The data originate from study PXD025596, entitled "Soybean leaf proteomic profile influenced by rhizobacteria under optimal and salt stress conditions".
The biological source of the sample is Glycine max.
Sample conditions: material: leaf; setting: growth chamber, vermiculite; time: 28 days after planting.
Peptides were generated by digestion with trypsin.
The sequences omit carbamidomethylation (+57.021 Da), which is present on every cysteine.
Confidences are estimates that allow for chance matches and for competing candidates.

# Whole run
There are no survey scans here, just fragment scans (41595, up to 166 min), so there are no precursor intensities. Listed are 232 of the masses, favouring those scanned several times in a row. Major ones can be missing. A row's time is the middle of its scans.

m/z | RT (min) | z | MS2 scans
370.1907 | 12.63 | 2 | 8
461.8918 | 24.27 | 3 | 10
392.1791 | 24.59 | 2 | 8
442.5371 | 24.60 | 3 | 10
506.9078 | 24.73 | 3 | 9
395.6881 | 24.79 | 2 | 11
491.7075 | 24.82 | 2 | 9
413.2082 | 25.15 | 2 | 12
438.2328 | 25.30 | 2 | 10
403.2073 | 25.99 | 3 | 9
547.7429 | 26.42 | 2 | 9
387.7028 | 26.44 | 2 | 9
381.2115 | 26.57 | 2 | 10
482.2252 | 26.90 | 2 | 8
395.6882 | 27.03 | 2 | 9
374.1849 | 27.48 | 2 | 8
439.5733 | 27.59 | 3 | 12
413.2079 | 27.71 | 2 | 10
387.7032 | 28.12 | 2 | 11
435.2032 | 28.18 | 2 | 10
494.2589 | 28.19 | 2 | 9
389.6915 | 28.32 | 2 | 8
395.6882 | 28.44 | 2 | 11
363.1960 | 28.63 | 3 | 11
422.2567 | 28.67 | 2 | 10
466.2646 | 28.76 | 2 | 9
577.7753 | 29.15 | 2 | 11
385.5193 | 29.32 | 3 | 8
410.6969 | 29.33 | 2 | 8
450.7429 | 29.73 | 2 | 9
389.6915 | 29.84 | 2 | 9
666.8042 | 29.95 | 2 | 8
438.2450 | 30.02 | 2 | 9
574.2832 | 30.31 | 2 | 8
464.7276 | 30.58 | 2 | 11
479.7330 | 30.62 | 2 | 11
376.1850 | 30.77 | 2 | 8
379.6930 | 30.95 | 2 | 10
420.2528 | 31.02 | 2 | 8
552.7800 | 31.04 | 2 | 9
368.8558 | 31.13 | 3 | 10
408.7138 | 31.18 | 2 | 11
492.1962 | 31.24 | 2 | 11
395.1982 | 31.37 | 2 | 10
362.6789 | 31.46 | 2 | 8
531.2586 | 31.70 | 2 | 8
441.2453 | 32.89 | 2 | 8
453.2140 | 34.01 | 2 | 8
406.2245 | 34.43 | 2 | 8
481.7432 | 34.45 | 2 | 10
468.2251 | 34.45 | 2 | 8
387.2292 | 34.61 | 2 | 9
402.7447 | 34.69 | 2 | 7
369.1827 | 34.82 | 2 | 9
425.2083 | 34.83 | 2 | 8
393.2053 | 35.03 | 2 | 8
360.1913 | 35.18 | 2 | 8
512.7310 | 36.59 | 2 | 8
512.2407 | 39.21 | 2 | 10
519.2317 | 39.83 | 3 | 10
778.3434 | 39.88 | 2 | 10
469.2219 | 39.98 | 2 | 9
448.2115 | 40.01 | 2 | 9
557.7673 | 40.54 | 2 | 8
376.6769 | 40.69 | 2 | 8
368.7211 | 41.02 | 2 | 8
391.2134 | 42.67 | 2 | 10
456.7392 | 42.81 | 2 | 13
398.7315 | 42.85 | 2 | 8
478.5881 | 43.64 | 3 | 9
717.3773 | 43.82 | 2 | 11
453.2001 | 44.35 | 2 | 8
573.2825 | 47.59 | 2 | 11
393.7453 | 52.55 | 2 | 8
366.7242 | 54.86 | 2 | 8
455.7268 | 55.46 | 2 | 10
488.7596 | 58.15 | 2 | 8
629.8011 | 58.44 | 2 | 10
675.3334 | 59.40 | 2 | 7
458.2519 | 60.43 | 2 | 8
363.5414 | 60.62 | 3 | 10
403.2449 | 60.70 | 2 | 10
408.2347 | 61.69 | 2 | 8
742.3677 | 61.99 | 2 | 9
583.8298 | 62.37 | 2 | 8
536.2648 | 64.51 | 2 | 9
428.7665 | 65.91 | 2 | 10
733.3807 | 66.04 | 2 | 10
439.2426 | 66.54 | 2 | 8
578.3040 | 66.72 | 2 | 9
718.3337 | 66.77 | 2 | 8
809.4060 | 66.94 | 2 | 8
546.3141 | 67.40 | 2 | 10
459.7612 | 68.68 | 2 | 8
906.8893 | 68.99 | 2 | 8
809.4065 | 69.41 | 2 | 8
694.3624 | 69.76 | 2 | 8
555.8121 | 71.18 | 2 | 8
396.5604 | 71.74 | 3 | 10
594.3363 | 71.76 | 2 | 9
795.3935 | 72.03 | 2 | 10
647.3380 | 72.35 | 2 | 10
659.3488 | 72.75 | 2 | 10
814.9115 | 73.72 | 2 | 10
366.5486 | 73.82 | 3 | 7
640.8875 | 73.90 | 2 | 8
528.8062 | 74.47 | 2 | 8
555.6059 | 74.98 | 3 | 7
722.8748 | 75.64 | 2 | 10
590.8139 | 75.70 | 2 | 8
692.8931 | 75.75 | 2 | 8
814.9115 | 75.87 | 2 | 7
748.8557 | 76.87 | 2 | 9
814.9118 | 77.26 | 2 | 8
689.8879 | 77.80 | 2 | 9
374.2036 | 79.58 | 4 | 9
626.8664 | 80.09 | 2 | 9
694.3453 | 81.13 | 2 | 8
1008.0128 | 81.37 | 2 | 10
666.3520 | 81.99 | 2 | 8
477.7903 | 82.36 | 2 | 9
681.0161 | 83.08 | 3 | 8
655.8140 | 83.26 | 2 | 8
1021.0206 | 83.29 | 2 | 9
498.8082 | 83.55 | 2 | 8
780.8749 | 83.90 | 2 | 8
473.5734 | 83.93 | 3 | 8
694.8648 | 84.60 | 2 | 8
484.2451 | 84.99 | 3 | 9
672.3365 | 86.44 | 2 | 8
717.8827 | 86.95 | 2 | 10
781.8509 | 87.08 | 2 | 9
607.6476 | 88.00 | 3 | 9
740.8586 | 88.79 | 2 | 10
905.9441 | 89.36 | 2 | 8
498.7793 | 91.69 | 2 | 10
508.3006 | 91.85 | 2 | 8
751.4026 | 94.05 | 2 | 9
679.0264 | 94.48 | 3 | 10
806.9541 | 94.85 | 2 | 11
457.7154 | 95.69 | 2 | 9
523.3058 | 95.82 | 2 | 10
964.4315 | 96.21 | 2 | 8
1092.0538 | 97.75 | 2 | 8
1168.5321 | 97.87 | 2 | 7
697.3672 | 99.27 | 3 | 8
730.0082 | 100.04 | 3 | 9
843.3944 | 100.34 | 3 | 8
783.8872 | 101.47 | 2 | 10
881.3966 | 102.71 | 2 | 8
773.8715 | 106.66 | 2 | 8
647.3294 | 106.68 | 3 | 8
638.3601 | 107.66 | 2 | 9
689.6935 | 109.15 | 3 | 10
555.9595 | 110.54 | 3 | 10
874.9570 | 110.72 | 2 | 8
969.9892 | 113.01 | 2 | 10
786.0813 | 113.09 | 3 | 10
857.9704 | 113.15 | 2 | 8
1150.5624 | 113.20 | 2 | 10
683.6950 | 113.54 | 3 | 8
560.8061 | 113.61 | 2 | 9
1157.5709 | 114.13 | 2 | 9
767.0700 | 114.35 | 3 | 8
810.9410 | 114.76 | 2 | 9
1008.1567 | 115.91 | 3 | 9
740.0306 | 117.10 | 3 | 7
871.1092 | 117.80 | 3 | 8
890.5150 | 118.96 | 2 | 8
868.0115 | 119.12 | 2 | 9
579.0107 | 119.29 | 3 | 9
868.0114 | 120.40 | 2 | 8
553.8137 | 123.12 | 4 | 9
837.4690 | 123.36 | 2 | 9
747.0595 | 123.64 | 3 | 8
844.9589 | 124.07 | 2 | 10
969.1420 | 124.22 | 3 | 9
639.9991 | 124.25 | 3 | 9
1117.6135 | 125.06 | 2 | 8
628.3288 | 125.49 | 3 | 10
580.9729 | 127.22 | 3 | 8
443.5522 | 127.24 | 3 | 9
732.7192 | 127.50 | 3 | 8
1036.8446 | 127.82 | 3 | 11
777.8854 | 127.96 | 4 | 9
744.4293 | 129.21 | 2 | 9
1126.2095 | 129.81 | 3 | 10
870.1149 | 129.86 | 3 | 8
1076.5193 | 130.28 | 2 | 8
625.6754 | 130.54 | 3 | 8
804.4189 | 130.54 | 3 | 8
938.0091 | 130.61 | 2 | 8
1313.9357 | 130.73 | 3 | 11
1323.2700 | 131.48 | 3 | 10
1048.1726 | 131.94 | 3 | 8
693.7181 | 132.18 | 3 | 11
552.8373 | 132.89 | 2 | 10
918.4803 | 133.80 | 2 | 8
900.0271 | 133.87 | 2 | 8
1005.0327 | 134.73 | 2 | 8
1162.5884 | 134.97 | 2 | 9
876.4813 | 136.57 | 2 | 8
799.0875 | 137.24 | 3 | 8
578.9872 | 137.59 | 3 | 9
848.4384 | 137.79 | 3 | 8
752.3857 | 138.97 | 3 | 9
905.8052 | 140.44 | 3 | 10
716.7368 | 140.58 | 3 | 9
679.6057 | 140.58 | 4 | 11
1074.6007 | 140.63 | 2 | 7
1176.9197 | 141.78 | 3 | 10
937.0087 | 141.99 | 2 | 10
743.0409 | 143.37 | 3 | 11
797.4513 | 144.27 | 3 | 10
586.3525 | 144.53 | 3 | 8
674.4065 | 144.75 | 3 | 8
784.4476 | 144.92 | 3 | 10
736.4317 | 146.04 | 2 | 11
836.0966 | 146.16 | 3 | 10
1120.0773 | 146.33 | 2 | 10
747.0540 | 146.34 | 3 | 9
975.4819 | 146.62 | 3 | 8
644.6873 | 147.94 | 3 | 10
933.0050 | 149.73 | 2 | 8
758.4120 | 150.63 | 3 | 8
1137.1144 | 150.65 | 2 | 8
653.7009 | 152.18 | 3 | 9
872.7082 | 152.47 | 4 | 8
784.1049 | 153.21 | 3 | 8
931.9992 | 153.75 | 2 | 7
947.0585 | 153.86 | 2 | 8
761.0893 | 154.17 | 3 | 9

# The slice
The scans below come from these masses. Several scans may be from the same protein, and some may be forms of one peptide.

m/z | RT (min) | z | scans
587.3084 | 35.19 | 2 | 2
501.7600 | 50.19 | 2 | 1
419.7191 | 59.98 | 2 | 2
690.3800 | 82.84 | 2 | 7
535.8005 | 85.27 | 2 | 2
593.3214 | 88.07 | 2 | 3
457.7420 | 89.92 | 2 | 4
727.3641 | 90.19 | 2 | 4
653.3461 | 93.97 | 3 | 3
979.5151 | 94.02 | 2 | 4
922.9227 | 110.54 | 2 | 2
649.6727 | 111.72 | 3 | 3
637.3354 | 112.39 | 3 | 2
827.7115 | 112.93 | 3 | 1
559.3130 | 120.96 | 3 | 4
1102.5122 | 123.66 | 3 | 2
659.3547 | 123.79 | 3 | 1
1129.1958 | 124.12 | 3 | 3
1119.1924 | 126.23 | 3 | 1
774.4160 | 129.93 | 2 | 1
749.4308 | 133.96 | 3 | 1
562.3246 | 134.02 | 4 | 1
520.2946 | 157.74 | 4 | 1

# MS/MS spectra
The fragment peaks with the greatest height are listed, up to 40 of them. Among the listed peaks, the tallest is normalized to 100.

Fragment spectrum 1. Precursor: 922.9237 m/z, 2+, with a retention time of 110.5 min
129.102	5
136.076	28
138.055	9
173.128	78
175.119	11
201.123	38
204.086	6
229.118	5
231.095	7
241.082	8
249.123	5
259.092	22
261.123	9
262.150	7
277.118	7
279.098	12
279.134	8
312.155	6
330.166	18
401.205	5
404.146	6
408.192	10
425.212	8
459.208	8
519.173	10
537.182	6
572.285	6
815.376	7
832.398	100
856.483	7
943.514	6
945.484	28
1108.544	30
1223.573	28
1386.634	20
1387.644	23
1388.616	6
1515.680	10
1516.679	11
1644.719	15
Best candidate: TVEEYDYLPYFYSR
Probability correct: 99%
Other contenders: none close
Peaks accounted for: 832.398 [y6], 173.128 [a2], 201.123 [b2], 1108.544 [y8], 136.076 [Imm-Y], 945.484 [y7], 1223.573 [y9], 1387.644 [y10 13C], 259.092 [int EE], 1386.634 [y10], 330.166 [b3], 1644.719 [y12], 279.098 [int YD], 175.119 [y1], 1516.679 [y11 13C], 408.192 [y3-17], 1515.680 [y11], 261.123 [int PY], 241.082 [int EE-18], 459.208 [b4], 425.212 [y3], 262.150 [y2], 231.095 [int EE-28], 815.376 [y6-17], 537.182 [int EEYD], 572.285 [y4], 312.155 [b3-18], 229.118 [int VE]

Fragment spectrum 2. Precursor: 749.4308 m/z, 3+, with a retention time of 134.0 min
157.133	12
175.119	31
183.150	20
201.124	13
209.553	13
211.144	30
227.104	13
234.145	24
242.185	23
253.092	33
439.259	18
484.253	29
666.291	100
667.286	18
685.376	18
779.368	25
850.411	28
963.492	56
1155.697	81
Best candidate: HDVDAQIALKPLIDLAISVSK
Probability correct: 90%
Other contenders: none close
Peaks accounted for: 666.291 [b6], 1155.697 [y11], 963.492 [b9], 253.092 [b2], 211.144 [int PL], 850.411 [b8], 779.368 [b7], 234.145 [y2], 242.185 [int LK], 183.150 [int PL-28], 201.124 [int IS]

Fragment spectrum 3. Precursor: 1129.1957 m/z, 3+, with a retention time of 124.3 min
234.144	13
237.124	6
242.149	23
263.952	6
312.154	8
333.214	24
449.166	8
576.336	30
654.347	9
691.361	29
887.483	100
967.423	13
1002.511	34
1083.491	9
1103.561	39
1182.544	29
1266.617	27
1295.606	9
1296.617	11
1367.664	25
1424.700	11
Best candidate: SKPGDQYGSYVLQFADDFTYTDPVDGSVVSK
Probability correct: 90%
Other contenders: none close
Peaks accounted for: 887.483 [y9], 1103.561 [y11], 1002.511 [y10], 576.336 [y6], 691.361 [y7], 1182.544 [b11], 1266.617 [y12], 1367.664 [y13], 333.214 [y3], 242.149 [int LQ], 234.144 [y2], 1296.617 [y24-18^2], 312.154 [int DPV], 449.166 [int FADD]

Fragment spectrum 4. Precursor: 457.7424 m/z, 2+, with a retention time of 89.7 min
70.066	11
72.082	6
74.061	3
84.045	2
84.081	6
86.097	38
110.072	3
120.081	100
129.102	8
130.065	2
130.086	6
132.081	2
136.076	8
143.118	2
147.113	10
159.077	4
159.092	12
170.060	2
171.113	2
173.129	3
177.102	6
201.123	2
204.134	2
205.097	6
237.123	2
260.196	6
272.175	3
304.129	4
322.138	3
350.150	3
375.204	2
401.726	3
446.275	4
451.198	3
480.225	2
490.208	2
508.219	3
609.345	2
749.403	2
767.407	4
Best candidate: FGTYWIK
Probability correct: 99%
Other contenders: none close
Peaks accounted for: 120.081 [Imm-F], 86.097 [Imm-L/I], 159.092 [Imm-W], 147.113 [y1], 136.076 [Imm-Y], 129.102 [y1-18], 205.097 [b2], 177.102 [a2], 130.086 [y1-17], 84.081 [Imm-K-17], 260.196 [y2], 446.275 [y3], 304.129 [int GTY-18], 767.407 [y6], 159.077 [int GT], 350.150 [int YW], 508.219 [int GTYW], 74.061 [Imm-T], 322.138 [int GTY], 451.198 [b4-18], 609.345 [y4], 749.403 [y6-18], 375.204 [y6-18^2]

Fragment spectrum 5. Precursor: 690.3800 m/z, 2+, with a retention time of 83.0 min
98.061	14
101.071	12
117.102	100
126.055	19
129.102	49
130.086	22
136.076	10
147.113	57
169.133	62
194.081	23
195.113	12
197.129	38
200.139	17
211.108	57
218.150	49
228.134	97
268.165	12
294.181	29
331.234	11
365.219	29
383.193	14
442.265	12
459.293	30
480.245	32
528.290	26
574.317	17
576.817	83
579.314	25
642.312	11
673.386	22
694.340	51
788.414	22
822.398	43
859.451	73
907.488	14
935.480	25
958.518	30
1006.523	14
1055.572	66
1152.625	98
Best candidate: VQPPVADVDQLAK
Probability correct: 99%
Other contenders: none close
Peaks accounted for: 1152.625 [y11], 228.134 [b2], 576.817 [y11^2], 859.451 [y8], 1055.572 [y10], 169.133 [int PV-28], 211.108 [b2-17], 147.113 [y1], 218.150 [y2], 129.102 [y1-18], 197.129 [int PV], 480.245 [int PPVAD], 958.518 [y9], 459.293 [y4], 294.181 [int PPV], 365.219 [int PPVA], 528.290 [y10^2], 579.314 [int PPVADV], 673.386 [y6], 130.086 [y1-17], 788.414 [y7], 200.139 [a2], 574.317 [y5], 383.193 [int PVAD], 195.113 [int PP], 101.071 [Imm-Q], 442.265 [y4-17], 268.165 [int PVA], 331.234 [y3]

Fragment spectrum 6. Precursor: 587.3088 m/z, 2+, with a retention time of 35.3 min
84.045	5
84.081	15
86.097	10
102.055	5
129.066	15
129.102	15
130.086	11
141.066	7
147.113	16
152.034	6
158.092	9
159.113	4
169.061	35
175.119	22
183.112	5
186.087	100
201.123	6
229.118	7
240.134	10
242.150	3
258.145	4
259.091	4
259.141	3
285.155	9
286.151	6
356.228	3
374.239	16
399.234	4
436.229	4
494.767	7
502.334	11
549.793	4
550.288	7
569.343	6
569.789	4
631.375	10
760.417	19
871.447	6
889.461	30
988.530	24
Best candidate: GQVEEEKGGIK
Probability correct: 99%
Other contenders: none close
Peaks accounted for: 186.087 [b2], 169.061 [b2-17], 889.461 [y8], 988.530 [y9], 760.417 [y7], 147.113 [y1], 374.239 [y4], 129.102 [y1-18], 84.081 [Imm-K-17], 130.086 [y1-17], 502.334 [y5], 631.375 [y6], 86.097 [Imm-L/I], 240.134 [int EK-18], 285.155 [b3], 158.092 [a2], 494.767 [y9^2], 229.118 [int VE], 550.288 [y10-17^2], 871.447 [y8-18], 201.123 [int VE-28], 102.055 [Imm-E], 84.045 [Imm-E-18], 549.793 [y10-18^2], 436.229 [y8-18^2], 258.145 [int EK], 259.091 [int EE], 356.228 [y4-18]

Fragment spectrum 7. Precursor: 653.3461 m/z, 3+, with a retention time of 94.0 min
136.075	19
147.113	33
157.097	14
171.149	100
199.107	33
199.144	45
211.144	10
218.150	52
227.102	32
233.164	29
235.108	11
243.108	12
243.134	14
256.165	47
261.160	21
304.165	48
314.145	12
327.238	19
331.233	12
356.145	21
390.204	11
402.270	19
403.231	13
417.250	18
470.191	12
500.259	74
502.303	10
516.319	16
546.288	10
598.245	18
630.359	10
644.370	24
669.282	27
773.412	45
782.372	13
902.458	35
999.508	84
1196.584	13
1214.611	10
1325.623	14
Best candidate: VVGVFLEGGTPEENQAIAK
Probability correct: 99%
Other contenders: none close
Peaks accounted for: 171.149 [a2], 999.508 [y9], 500.259 [y9^2], 218.150 [y2], 304.165 [int GVF], 256.165 [b3], 199.144 [b2], 773.412 [y7], 902.458 [y8], 147.113 [y1], 199.107 [int TP], 227.102 [int PE], 233.164 [int FL-28], 669.282 [int PEENQA], 644.370 [y6], 261.160 [int FL], 356.145 [int PEE], 402.270 [y4], 598.245 [int PEENQ], 417.250 [int GVFL], 157.097 [int VG], 243.134 [int LE], 1325.623 [y13-18], 1196.584 [y12-18], 403.231 [int VGVF], 331.233 [y3], 243.108 [int NQ], 314.145 [int NQA], 470.191 [int PEEN], 390.204 [int FLE], 502.303 [b5]

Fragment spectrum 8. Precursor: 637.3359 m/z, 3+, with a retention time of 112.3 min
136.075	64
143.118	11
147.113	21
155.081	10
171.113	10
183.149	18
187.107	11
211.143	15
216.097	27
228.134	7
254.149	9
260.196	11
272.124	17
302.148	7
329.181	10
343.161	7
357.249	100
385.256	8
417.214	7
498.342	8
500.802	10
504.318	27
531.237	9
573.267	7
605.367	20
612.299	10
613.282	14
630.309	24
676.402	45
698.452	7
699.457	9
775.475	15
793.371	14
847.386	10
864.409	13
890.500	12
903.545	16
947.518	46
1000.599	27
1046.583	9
Best candidate: TNLSDVYAVGDVATFPLK
Probability correct: 99%
Other contenders: none close
Peaks accounted for: 357.249 [y3], 136.075 [Imm-Y], 947.518 [y9], 676.402 [y6], 504.318 [y4], 216.097 [b2], 630.309 [b6], 147.113 [y1], 605.367 [y5], 183.149 [int PL-28], 272.124 [int VGD], 211.143 [int PL], 775.475 [y7], 793.371 [b7], 613.282 [b6-17], 864.409 [b8], 890.500 [y8], 260.196 [y2], 143.118 [int AV-28], 847.386 [b8-17], 329.181 [b3], 171.113 [int AV], 612.299 [b6-18], 531.237 [b5], 1046.583 [y10], 228.134 [int NL], 343.161 [int AVGD], 417.214 [int ATFP]

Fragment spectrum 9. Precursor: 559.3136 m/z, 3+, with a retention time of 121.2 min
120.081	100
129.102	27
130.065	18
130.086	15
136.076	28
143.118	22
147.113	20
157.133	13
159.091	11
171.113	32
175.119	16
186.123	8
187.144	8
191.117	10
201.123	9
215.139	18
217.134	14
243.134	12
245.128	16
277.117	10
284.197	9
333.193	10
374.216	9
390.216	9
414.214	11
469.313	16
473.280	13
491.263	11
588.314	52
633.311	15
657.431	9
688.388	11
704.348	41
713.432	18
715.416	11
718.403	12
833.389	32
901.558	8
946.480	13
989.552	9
Best candidate: KLNLPFFEVPTGWK
Probability correct: 99%
Other contenders: none close
Peaks accounted for: 120.081 [Imm-F], 588.314 [y5], 129.102 [y1-18], 147.113 [y1], 713.432 [b6], 469.313 [b4], 130.086 [y1-17], 946.480 [y8-17], 159.091 [Imm-W], 491.263 [y4], 333.193 [y2], 989.552 [b8], 390.216 [y3]
Probably co-isolated: VALEACVQAR (2+), giving 171.113 [b2], 175.119 [y1], 284.197 [b3], 374.216 [y3], 473.280 [y4], 633.311 [y5], 704.348 [y6], 833.389 [y7]

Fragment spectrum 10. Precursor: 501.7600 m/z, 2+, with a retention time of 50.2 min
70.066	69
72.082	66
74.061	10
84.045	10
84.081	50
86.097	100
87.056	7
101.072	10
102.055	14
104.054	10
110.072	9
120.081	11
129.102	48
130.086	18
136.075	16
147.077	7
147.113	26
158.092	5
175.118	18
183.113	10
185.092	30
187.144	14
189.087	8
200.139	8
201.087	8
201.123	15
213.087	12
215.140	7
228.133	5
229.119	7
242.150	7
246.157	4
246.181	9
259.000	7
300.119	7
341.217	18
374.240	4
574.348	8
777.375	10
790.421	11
Best candidate: DPSESIQVK
Probability correct: 99%
Other contenders: none close
Peaks accounted for: 86.097 [Imm-L/I], 70.066 [Imm-P], 72.082 [Imm-V], 84.081 [Imm-K-17], 129.102 [y1-18], 185.092 [a2], 147.113 [y1], 341.217 [int IQV], 130.086 [y1-17], 201.123 [int SI], 102.055 [Imm-E], 213.087 [b2], 183.113 [int SI-18], 101.072 [Imm-Q], 84.045 [Imm-E-18], 246.181 [y2], 200.139 [int QV-28], 300.119 [b3], 242.150 [int IQ], 228.133 [int QV], 374.240 [y3]

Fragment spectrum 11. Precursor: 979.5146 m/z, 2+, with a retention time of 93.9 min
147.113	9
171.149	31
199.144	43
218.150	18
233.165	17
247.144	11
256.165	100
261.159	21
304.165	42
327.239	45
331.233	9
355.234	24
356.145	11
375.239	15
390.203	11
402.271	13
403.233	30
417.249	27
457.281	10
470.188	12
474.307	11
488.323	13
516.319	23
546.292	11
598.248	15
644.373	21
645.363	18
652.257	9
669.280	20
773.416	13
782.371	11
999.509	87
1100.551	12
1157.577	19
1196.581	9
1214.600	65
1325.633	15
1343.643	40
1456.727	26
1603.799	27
Same neutral mass as scan 7, in a different charge state and at about the same time. The peaks in common include that scan's b3, y1, y2, y3, y4, y6, y7 and y9.
Best candidate: VVGVFLEGGTPEENQAIAK
Probability correct: 99%
Other contenders: none close
Peaks accounted for: 256.165 [b3], 999.509 [y9], 1214.600 [y12], 327.239 [a4], 199.144 [b2], 304.165 [int GVF], 1343.643 [y13], 171.149 [a2], 403.233 [int VGVF], 417.249 [int GVFL], 1603.799 [y15], 1456.727 [y14], 355.234 [b4], 261.159 [int FL], 644.373 [y6], 669.280 [int PEENQA], 1157.577 [y11], 218.150 [y2], 233.165 [int FL-28], 1325.633 [y13-18], 598.248 [int PEENQ], 773.416 [y7], 402.271 [y4], 1100.551 [y10], 470.188 [int PEEN], 356.145 [int PEE], 390.203 [int FLE], 247.144 [int VF], 331.233 [y3], 147.113 [y1], 1196.581 [y12-18]

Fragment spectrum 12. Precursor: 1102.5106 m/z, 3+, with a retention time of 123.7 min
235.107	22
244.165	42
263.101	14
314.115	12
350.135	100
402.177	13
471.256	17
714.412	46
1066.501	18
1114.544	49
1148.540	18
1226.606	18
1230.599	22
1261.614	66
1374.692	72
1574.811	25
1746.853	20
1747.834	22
Best candidate: SFDLSWQFYGDNVGDTVLFGDNNPASSKPK
Probability correct: 90%
Other contenders: none close
Peaks accounted for: 350.135 [b3], 1374.692 [y13], 1261.614 [y12], 1114.544 [y11], 714.412 [y7], 244.165 [y2], 1574.811 [y15], 235.107 [b2], 1746.853 [y17], 471.256 [int PASSK], 263.101 [int FD], 402.177 [int SWQ]

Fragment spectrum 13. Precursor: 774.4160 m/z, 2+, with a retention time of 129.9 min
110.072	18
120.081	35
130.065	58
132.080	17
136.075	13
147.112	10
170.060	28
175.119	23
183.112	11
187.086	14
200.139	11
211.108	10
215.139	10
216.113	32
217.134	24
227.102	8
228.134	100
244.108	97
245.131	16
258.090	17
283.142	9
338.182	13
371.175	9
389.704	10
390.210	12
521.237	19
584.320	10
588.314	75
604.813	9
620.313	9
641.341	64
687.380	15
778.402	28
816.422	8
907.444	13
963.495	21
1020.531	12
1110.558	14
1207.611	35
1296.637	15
Compared with scan 9, this peptide measures about 128.10 Da lighter. Shared peaks include that scan's y1, y3 and y5.
Best candidate: LNLPFFEVPTGWK
Probability correct: 99%
Other contenders: none close
Peaks accounted for: 228.134 [b2], 588.314 [y5], 120.081 [Imm-F], 1207.611 [y10], 963.495 [y8], 521.237 [int PFFE], 687.380 [y6], 1110.558 [y9], 390.210 [y3], 200.139 [a2], 211.108 [b2-17], 147.112 [y1], 816.422 [y7]

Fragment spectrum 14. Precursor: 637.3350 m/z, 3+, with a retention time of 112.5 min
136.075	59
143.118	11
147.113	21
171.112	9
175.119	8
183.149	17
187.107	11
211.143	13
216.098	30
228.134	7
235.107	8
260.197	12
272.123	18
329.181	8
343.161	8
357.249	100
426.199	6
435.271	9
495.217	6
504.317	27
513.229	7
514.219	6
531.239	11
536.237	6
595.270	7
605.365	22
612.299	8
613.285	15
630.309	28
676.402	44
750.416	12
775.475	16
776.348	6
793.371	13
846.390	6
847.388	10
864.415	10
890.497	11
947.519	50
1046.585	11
Same precursor as scan 8 and at about the same time. Recurring here: that scan's y3, y4, y5, y6, y7, y8, y9 and y10.
Best candidate: TNLSDVYAVGDVATFPLK
Probability correct: 99%
Other contenders: none close
Peaks accounted for: 357.249 [y3], 136.075 [Imm-Y], 947.519 [y9], 676.402 [y6], 216.098 [b2], 630.309 [b6], 504.317 [y4], 605.365 [y5], 147.113 [y1], 272.123 [int VGD], 183.149 [int PL-28], 775.475 [y7], 613.285 [b6-17], 793.371 [b7], 211.143 [int PL], 260.197 [y2], 531.239 [b5], 143.118 [int AV-28], 1046.585 [y10], 890.497 [y8], 847.388 [b8-17], 864.415 [b8], 171.112 [int AV], 329.181 [b3], 343.161 [int AVGD], 612.299 [b6-18], 235.107 [int YA], 513.229 [b5-18], 228.134 [int NL], 846.390 [b8-18], 776.348 [b7-17]

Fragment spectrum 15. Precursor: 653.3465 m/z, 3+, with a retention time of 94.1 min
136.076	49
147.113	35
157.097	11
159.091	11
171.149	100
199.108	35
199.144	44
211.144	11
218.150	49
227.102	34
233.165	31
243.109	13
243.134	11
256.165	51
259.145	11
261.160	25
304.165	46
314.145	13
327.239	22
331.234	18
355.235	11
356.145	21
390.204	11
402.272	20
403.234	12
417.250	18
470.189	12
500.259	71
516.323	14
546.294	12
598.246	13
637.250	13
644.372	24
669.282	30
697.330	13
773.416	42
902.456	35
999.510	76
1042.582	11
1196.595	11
The same precursor as scan 7 and at about the same time. The peaks in common include that scan's y2, y3, y4, y6, y7, y8, y9 and y9^2.
Best candidate: VVGVFLEGGTPEENQAIAK
Probability correct: 99%
Other contenders: none close
Peaks accounted for: 171.149 [a2], 999.510 [y9], 500.259 [y9^2], 256.165 [b3], 218.150 [y2], 304.165 [int GVF], 199.144 [b2], 773.416 [y7], 902.456 [y8], 147.113 [y1], 199.108 [int TP], 227.102 [int PE], 233.165 [int FL-28], 669.282 [int PEENQA], 261.160 [int FL], 644.372 [y6], 327.239 [a4], 356.145 [int PEE], 402.272 [y4], 417.250 [int GVFL], 331.234 [y3], 598.246 [int PEENQ], 314.145 [int NQA], 243.109 [int NQ], 470.189 [int PEEN], 403.234 [int VGVF], 1196.595 [y12-18], 243.134 [int LE], 157.097 [int VG], 355.235 [b4], 390.204 [int FLE]

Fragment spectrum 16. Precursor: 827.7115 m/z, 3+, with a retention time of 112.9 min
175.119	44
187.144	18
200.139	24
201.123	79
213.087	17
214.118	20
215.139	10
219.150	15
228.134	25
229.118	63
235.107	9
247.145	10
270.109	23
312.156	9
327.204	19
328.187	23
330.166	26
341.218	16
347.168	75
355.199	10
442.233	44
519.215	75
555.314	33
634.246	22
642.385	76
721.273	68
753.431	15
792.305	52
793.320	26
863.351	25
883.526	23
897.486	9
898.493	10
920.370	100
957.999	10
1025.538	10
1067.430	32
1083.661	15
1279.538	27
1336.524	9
Best candidate: DLVNILYAENGPDFGAASDGDGDR
Probability correct: 99%
Other contenders: none close
Peaks accounted for: 920.370 [y10], 201.123 [a2], 347.168 [y3], 519.215 [y5], 721.273 [y7], 229.118 [b2], 792.305 [y8], 442.233 [b4], 175.119 [y1], 555.314 [b5], 1067.430 [y11], 863.351 [y9], 228.134 [int NI], 200.139 [int NI-28], 328.187 [b3], 270.109 [int GPD], 634.246 [y6], 214.118 [int VN], 327.204 [int LVN], 213.087 [int PD], 341.218 [int NIL], 1336.524 [y14], 235.107 [int YA]

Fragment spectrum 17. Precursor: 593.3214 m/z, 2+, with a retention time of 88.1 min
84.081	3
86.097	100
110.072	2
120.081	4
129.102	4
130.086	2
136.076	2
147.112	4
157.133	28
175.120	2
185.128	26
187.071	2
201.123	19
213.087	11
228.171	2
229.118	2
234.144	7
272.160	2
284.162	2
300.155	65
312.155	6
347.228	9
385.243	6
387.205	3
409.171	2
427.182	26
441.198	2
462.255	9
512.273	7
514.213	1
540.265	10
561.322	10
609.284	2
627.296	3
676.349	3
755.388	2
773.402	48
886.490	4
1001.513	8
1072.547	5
Best candidate: IADIPDVDLSK
Probability correct: 99%
Other contenders: none close
Peaks accounted for: 86.097 [Imm-L/I], 300.155 [b3], 773.402 [y7], 157.133 [a2], 427.182 [int PDVD], 185.128 [b2], 201.123 [int LS], 213.087 [int PD], 540.265 [int PDVDL], 561.322 [y5], 347.228 [y3], 462.255 [y4], 1001.513 [y9], 234.144 [y2], 312.155 [int PDV], 1072.547 [y10], 129.102 [y1-18], 147.112 [y1], 886.490 [y8], 627.296 [int PDVDLS], 84.081 [Imm-K-17], 676.349 [y6], 387.205 [y7^2], 755.388 [y7-18], 272.160 [a3], 229.118 [int DI], 441.198 [int DIPD], 187.071 [int AD], 130.086 [y1-17]

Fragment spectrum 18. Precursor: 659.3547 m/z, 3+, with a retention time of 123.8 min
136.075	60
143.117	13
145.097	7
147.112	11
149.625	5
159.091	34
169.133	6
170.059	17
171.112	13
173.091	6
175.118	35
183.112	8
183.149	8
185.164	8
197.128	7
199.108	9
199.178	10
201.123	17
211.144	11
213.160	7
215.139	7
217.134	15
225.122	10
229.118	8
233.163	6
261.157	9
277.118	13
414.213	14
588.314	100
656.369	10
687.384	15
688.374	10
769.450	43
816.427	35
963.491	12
Best candidate: VAEKLDLPFFEVPTGWK
Probability correct: 99%
Other contenders: none close
Peaks accounted for: 588.314 [y5], 769.450 [b7], 816.427 [y7], 159.091 [Imm-W], 201.123 [int LD-28], 687.384 [y6], 277.118 [int FE], 171.112 [b2], 143.117 [a2], 963.491 [y8], 147.112 [y1], 211.144 [int LP], 656.369 [b6], 199.108 [int PT], 183.149 [int LP-28], 229.118 [int LD], 197.128 [int VP], 169.133 [int VP-28]

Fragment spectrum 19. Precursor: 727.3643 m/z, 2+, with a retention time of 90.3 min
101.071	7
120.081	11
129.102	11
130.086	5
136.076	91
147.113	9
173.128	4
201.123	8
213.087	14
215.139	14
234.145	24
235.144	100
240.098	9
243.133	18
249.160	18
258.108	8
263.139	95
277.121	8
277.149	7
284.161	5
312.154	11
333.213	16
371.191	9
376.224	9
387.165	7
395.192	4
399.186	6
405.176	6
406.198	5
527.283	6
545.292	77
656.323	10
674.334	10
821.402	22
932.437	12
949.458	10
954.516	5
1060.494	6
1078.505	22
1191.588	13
Best candidate: VYIEQFEPDVSK
Probability correct: 99%
Other contenders: none close
Peaks accounted for: 235.144 [a2], 263.139 [b2], 136.076 [Imm-Y], 545.292 [y5], 234.145 [y2], 821.402 [y7], 1078.505 [y9], 243.133 [int IE], 333.213 [y3], 213.087 [int PD], 215.139 [int IE-28], 1191.588 [y10], 932.437 [y8-17], 312.154 [int PDV], 120.081 [Imm-F], 129.102 [y1-18], 674.334 [y6], 949.458 [y8], 656.323 [y6-18], 376.224 [b3], 147.113 [y1], 371.191 [int IEQ], 240.098 [int EQ-18], 258.108 [int EQ], 387.165 [int EQF-18], 101.071 [Imm-Q], 1060.494 [y9-18], 399.186 [int PDVS], 405.176 [int EQF], 527.283 [y5-18], 406.198 [int YIE], 130.086 [y1-17]

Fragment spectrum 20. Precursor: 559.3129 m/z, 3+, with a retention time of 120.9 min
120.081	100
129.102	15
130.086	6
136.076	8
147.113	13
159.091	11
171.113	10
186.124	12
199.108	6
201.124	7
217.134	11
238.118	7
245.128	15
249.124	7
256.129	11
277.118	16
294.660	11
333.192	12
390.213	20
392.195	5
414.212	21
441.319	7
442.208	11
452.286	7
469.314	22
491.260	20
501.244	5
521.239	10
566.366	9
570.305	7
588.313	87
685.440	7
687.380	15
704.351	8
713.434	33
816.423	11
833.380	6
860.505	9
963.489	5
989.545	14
Same precursor as scan 9 and at about the same time. Shared peaks include that scan's b4, b6, b8, y1, y2, y3, y4 and y5.
Best candidate: KLNLPFFEVPTGWK
Probability correct: 99%
Other contenders: none close
Peaks accounted for: 120.081 [Imm-F], 588.313 [y5], 713.434 [b6], 469.314 [b4], 390.213 [y3], 491.260 [y4], 277.118 [int FE], 129.102 [y1-18], 245.128 [int PF], 687.380 [y6], 989.545 [b8], 147.113 [y1], 333.192 [y2], 217.134 [int PF-28], 294.660 [y5^2], 816.423 [y7], 256.129 [int PTG], 442.208 [int PTGW], 159.091 [Imm-W], 171.113 [int PT-28], 521.239 [int PFFE], 860.505 [b7], 566.366 [b5], 249.124 [int FE-28], 685.440 [a6], 570.305 [y5-18], 441.319 [a4], 238.118 [int PTG-18], 452.286 [b4-17], 199.108 [int PT], 130.086 [y1-17], 392.195 [int PFF], 963.489 [y8]

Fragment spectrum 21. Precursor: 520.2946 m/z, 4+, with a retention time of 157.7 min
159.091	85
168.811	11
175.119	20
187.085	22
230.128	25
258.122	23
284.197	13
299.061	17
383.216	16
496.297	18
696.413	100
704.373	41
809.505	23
Best candidate: EKDGIWAVLAWLSIIAHR
Probability correct: 90%
Other contenders: none close
Peaks accounted for: 696.413 [y6], 159.091 [Imm-W], 230.128 [int WA-28], 809.505 [y7], 258.122 [int WA], 175.119 [y1], 496.297 [y4], 383.216 [y3], 284.197 [int AVL]

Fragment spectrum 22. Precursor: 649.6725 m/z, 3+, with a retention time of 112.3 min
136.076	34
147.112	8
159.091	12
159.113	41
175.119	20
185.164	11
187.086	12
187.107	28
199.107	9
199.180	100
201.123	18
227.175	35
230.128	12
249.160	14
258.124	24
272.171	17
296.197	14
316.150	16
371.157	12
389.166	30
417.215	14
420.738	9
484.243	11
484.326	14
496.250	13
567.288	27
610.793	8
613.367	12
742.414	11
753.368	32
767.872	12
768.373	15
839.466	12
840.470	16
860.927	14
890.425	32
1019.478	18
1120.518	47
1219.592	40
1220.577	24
Best candidate: LISVSDIVTEHWATYGR
Probability correct: 99%
Other contenders: none close
Peaks accounted for: 199.180 [a2], 1120.518 [y9], 159.113 [int SV-28], 1219.592 [y10], 227.175 [b2], 136.076 [Imm-Y], 753.368 [y6], 890.425 [y7], 389.166 [int SVSD], 187.107 [int SV], 567.288 [y5], 258.124 [int WA], 175.119 [y1], 1019.478 [y8], 201.123 [int IS], 316.150 [int SDI], 768.373 [y13^2 13C], 860.927 [y15^2], 296.197 [b3-18], 496.250 [y4], 230.128 [int WA-28], 767.872 [y13^2], 159.091 [Imm-W]

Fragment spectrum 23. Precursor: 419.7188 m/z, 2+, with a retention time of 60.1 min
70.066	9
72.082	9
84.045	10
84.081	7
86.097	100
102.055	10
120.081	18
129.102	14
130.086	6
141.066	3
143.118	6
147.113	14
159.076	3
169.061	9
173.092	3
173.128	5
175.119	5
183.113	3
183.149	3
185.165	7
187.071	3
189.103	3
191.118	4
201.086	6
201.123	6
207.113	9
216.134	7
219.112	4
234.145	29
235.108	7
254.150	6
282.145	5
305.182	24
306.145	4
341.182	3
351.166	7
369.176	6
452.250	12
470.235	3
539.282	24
Best candidate: EGLSFASK
Probability correct: 99%
Other contenders: none close
Peaks accounted for: 86.097 [Imm-L/I], 234.145 [y2], 539.282 [y5], 305.182 [y3], 120.081 [Imm-F], 129.102 [y1-18], 147.113 [y1], 452.250 [y4], 102.055 [a1], 84.045 [Imm-E-18], 169.061 [b2-18], 207.113 [int SF-28], 84.081 [Imm-K-17], 235.108 [int SF], 216.134 [y2-18], 201.123 [int LS], 130.086 [y1-17], 369.176 [b4-18], 173.128 [int LS-28], 282.145 [b3-18], 219.112 [int FA], 306.145 [int SFA], 191.118 [int FA-28], 187.071 [b2], 159.076 [a2], 183.113 [int LS-18]

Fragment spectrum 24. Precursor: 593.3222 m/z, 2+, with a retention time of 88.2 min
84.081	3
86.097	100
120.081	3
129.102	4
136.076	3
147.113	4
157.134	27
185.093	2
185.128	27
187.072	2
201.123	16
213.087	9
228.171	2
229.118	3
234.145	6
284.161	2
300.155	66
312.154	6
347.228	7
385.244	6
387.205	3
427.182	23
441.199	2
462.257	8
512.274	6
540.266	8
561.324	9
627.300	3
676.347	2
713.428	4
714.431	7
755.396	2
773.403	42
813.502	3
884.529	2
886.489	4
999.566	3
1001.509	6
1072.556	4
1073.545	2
The same precursor as scan 17 and at about the same time. Shared peaks include that scan's y4, y5, y6, y7, y7^2, y8, y9 and y10.
Best candidate: IADIPDVDLSK
Probability correct: 99%
Other contenders: none close
Peaks accounted for: 86.097 [Imm-L/I], 300.155 [b3], 773.403 [y7], 157.134 [a2], 185.128 [b2], 427.182 [int PDVD], 201.123 [int LS], 213.087 [int PD], 561.324 [y5], 462.257 [y4], 540.266 [int PDVDL], 347.228 [y3], 1001.509 [y9], 234.145 [y2], 312.154 [int PDV], 1072.556 [y10], 147.113 [y1], 886.489 [y8], 129.102 [y1-18], 84.081 [Imm-K-17], 387.205 [y7^2], 627.300 [int PDVDLS], 229.118 [int DI], 676.347 [y6], 441.199 [int DIPD], 185.093 [int PD-28], 755.396 [y7-18], 187.072 [int AD]

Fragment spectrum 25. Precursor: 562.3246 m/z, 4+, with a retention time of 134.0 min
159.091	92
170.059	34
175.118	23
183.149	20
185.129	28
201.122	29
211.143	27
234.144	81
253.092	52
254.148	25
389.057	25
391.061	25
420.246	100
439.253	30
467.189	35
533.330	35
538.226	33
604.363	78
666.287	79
The same neutral mass as scan 2, at another charge and at about the same time. Shared peaks include scan 2's b2, b6 and y2.
Best candidate: HDVDAQIALKPLIDLAISVSK
Probability correct: 90%
Other contenders: none close
Peaks accounted for: 420.246 [y4], 234.144 [y2], 666.287 [b6], 604.363 [y6], 253.092 [b2], 467.189 [b4], 533.330 [y5], 538.226 [b5], 439.253 [int PLID], 201.122 [int IS], 185.129 [int IA], 211.143 [int PL], 183.149 [int PL-28]

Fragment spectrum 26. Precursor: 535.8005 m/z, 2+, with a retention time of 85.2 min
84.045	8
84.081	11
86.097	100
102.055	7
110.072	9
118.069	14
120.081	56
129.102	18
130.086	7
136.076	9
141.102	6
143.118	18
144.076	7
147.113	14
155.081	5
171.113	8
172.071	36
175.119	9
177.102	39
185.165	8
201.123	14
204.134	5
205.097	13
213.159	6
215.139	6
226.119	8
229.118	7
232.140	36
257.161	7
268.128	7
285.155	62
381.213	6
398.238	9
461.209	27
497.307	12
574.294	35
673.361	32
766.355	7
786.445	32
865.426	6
Best candidate: NGLLVLGGDGR
Probability correct: 99%
Other contenders: none close
Peaks accounted for: 86.097 [Imm-L/I], 285.155 [b3], 172.071 [b2], 232.140 [y2], 574.294 [y6], 786.445 [y8], 673.361 [y7], 461.209 [y5], 143.118 [int GL-28], 497.307 [b5], 398.238 [b4], 175.119 [y1], 171.113 [int GL], 185.165 [int LV-28], 268.128 [b3-17], 144.076 [a2], 257.161 [a3], 213.159 [int LV], 381.213 [b4-17]

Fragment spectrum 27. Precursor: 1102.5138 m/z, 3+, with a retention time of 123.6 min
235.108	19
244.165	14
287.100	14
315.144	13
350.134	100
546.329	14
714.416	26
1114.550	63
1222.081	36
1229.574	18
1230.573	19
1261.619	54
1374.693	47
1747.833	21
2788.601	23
The same precursor as scan 12 and at about the same time. Shared peaks include scan 12's b2, b3, y2, y7, y11, y12 and y13.
Best candidate: SFDLSWQFYGDNVGDTVLFGDNNPASSKPK
Probability correct: 90%
Other contenders: none close
Peaks accounted for: 350.134 [b3], 1114.550 [y11], 1261.619 [y12], 1374.693 [y13], 714.416 [y7], 235.108 [b2], 546.329 [y5], 244.165 [y2], 287.100 [int GDN], 315.144 [int WQ]

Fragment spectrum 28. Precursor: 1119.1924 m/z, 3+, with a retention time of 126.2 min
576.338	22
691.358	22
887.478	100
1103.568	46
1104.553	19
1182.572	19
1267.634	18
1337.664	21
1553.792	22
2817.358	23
Best candidate: SKPGDQYGSYVLQFADDFAYTDPVDGSVVSK
Probability correct: 60%
Other contenders: something unlisted (prob. 40%)
Peaks accounted for: 887.478 [y9], 1103.568 [y11], 576.338 [y6], 691.358 [y7], 1337.664 [y13]

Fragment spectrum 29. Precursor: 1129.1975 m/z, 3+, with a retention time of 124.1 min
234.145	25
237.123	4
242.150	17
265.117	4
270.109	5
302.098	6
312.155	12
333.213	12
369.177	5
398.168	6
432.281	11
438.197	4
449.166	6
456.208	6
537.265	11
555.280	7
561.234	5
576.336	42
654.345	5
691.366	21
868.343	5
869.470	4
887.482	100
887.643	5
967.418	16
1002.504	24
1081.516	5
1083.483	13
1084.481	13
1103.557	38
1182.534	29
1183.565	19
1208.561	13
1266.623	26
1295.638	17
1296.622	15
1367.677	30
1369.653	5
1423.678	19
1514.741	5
The same precursor as scan 3 and at about the same time. The peaks in common include that scan's y3, y6, y7, y9, y10, y11, y12 and y13.
Best candidate: SKPGDQYGSYVLQFADDFTYTDPVDGSVVSK
Probability correct: 99%
Other contenders: none close
Peaks accounted for: 887.482 [y9], 576.336 [y6], 1103.557 [y11], 1367.677 [y13], 1182.534 [b11], 1266.623 [y12], 234.145 [y2], 1002.504 [y10], 691.366 [y7], 1423.678 [b13], 242.150 [int LQ], 1295.638 [b12], 1296.622 [y24-18^2], 1084.481 [b10 13C], 1083.483 [b10], 312.155 [int DPV], 333.213 [y3], 432.281 [y4], 555.280 [int PVDGSV], 302.098 [int ADD], 449.166 [int FADD], 398.168 [int PGDQ], 456.208 [int PVDGS], 369.177 [int PVDG], 1514.741 [y14], 561.234 [int PGDQY], 270.109 [int PGD], 869.470 [y9-18], 265.117 [int TY], 237.123 [int TY-28]

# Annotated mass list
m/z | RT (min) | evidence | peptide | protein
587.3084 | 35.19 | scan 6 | GQVEEEKGGIK | monodehydroascorbate reductase (NADH) (A0A0R0HR30)
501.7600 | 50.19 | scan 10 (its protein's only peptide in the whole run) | DPSESIQVK | ACB domain-containing protein (K7KGN3) (rests on one peptide)
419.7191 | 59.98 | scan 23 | EGLSFASK | monodehydroascorbate reductase (NADH) (A0A0R0HR30)
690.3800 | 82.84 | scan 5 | VQPPVADVDQLAK | monodehydroascorbate reductase (NADH) (A0A0R0HR30)
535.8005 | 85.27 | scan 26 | NGLLVLGGDGR | phosphoglucomutase (alpha-D-glucose-1,6-bisphosphate-dependent) (I1LDX0)
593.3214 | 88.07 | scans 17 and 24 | IADIPDVDLSK | phosphoglucomutase (alpha-D-glucose-1,6-bisphosphate-dependent) (I1LDX0)
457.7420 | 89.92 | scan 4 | FGTYWIK | monodehydroascorbate reductase (NADH) (A0A0R0HR30)
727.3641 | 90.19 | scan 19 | VYIEQFEPDVSK | phosphoglucomutase (alpha-D-glucose-1,6-bisphosphate-dependent) (I1LDX0)
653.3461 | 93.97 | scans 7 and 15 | VVGVFLEGGTPEENQAIAK | monodehydroascorbate reductase (NADH) (A0A0R0HR30)
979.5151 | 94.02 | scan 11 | VVGVFLEGGTPEENQAIAK | monodehydroascorbate reductase (NADH) (A0A0R0HR30)
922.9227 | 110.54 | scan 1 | TVEEYDYLPYFYSR | monodehydroascorbate reductase (NADH) (A0A0R0HR30)
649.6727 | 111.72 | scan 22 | LISVSDIVTEHWATYGR | a variant or close relative of phosphoglucomutase (alpha-D-glucose-1,6-bisphosphate-dependent) (I1LDX0)
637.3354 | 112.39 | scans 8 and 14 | TNLSDVYAVGDVATFPLK | monodehydroascorbate reductase (NADH) (A0A0R0HR30)
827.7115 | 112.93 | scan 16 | DLVNILYAENGPDFGAASDGDGDR | phosphoglucomutase (alpha-D-glucose-1,6-bisphosphate-dependent) (I1LDX0)
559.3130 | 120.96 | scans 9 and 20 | KLNLPFFEVPTGWK | phosphoglucomutase (alpha-D-glucose-1,6-bisphosphate-dependent) (I1LDX0)
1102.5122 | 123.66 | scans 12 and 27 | SFDLSWQFYGDNVGDTVLFGDNNPASSKPK | monodehydroascorbate reductase (NADH) (A0A0R0HR30)
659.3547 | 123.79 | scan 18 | VAEKLDLPFFEVPTGWK | a variant or close relative of phosphoglucomutase (alpha-D-glucose-1,6-bisphosphate-dependent) (I1LDX0)
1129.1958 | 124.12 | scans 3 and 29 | SKPGDQYGSYVLQFADDFTYTDPVDGSVVSK | phosphoglucomutase (alpha-D-glucose-1,6-bisphosphate-dependent) (I1LDX0)
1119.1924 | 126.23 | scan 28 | SKPGDQYGSYVLQFADDFAYTDPVDGSVVSK (uncertain) | a variant or close relative of phosphoglucomutase (alpha-D-glucose-1,6-bisphosphate-dependent) (I1LDX0), if the peptide is right
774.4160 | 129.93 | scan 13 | LNLPFFEVPTGWK | phosphoglucomutase (alpha-D-glucose-1,6-bisphosphate-dependent) (I1LDX0)
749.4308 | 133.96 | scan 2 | HDVDAQIALKPLIDLAISVSK | phosphoglucomutase (alpha-D-glucose-1,6-bisphosphate-dependent) (I1LDX0)
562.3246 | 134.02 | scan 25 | HDVDAQIALKPLIDLAISVSK | phosphoglucomutase (alpha-D-glucose-1,6-bisphosphate-dependent) (I1LDX0)
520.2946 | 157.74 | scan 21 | EKDGIWAVLAWLSIIAHR | phosphoglucomutase (alpha-D-glucose-1,6-bisphosphate-dependent) (I1LDX0)

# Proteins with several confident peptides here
- Scans 1, 4, 5, 6, 7, 8, 11, 12, 14, 15, 23 and 27: 8 peptides of monodehydroascorbate reductase (NADH) (LOC100500084, A0A0R0HR30). These scans cover residues 269-279, 286-303, 336-386, 390-408 and 412-432 of its 433 residues.
- Scans 2, 3, 9, 13, 16, 17, 18, 19, 20, 21, 22, 24, 25, 26 and 29: 11 peptides of phosphoglucomutase (alpha-D-glucose-1,6-bisphosphate-dependent) (LOC100802730, I1LDX0) or of its close relatives. Scan 28 may belong here too.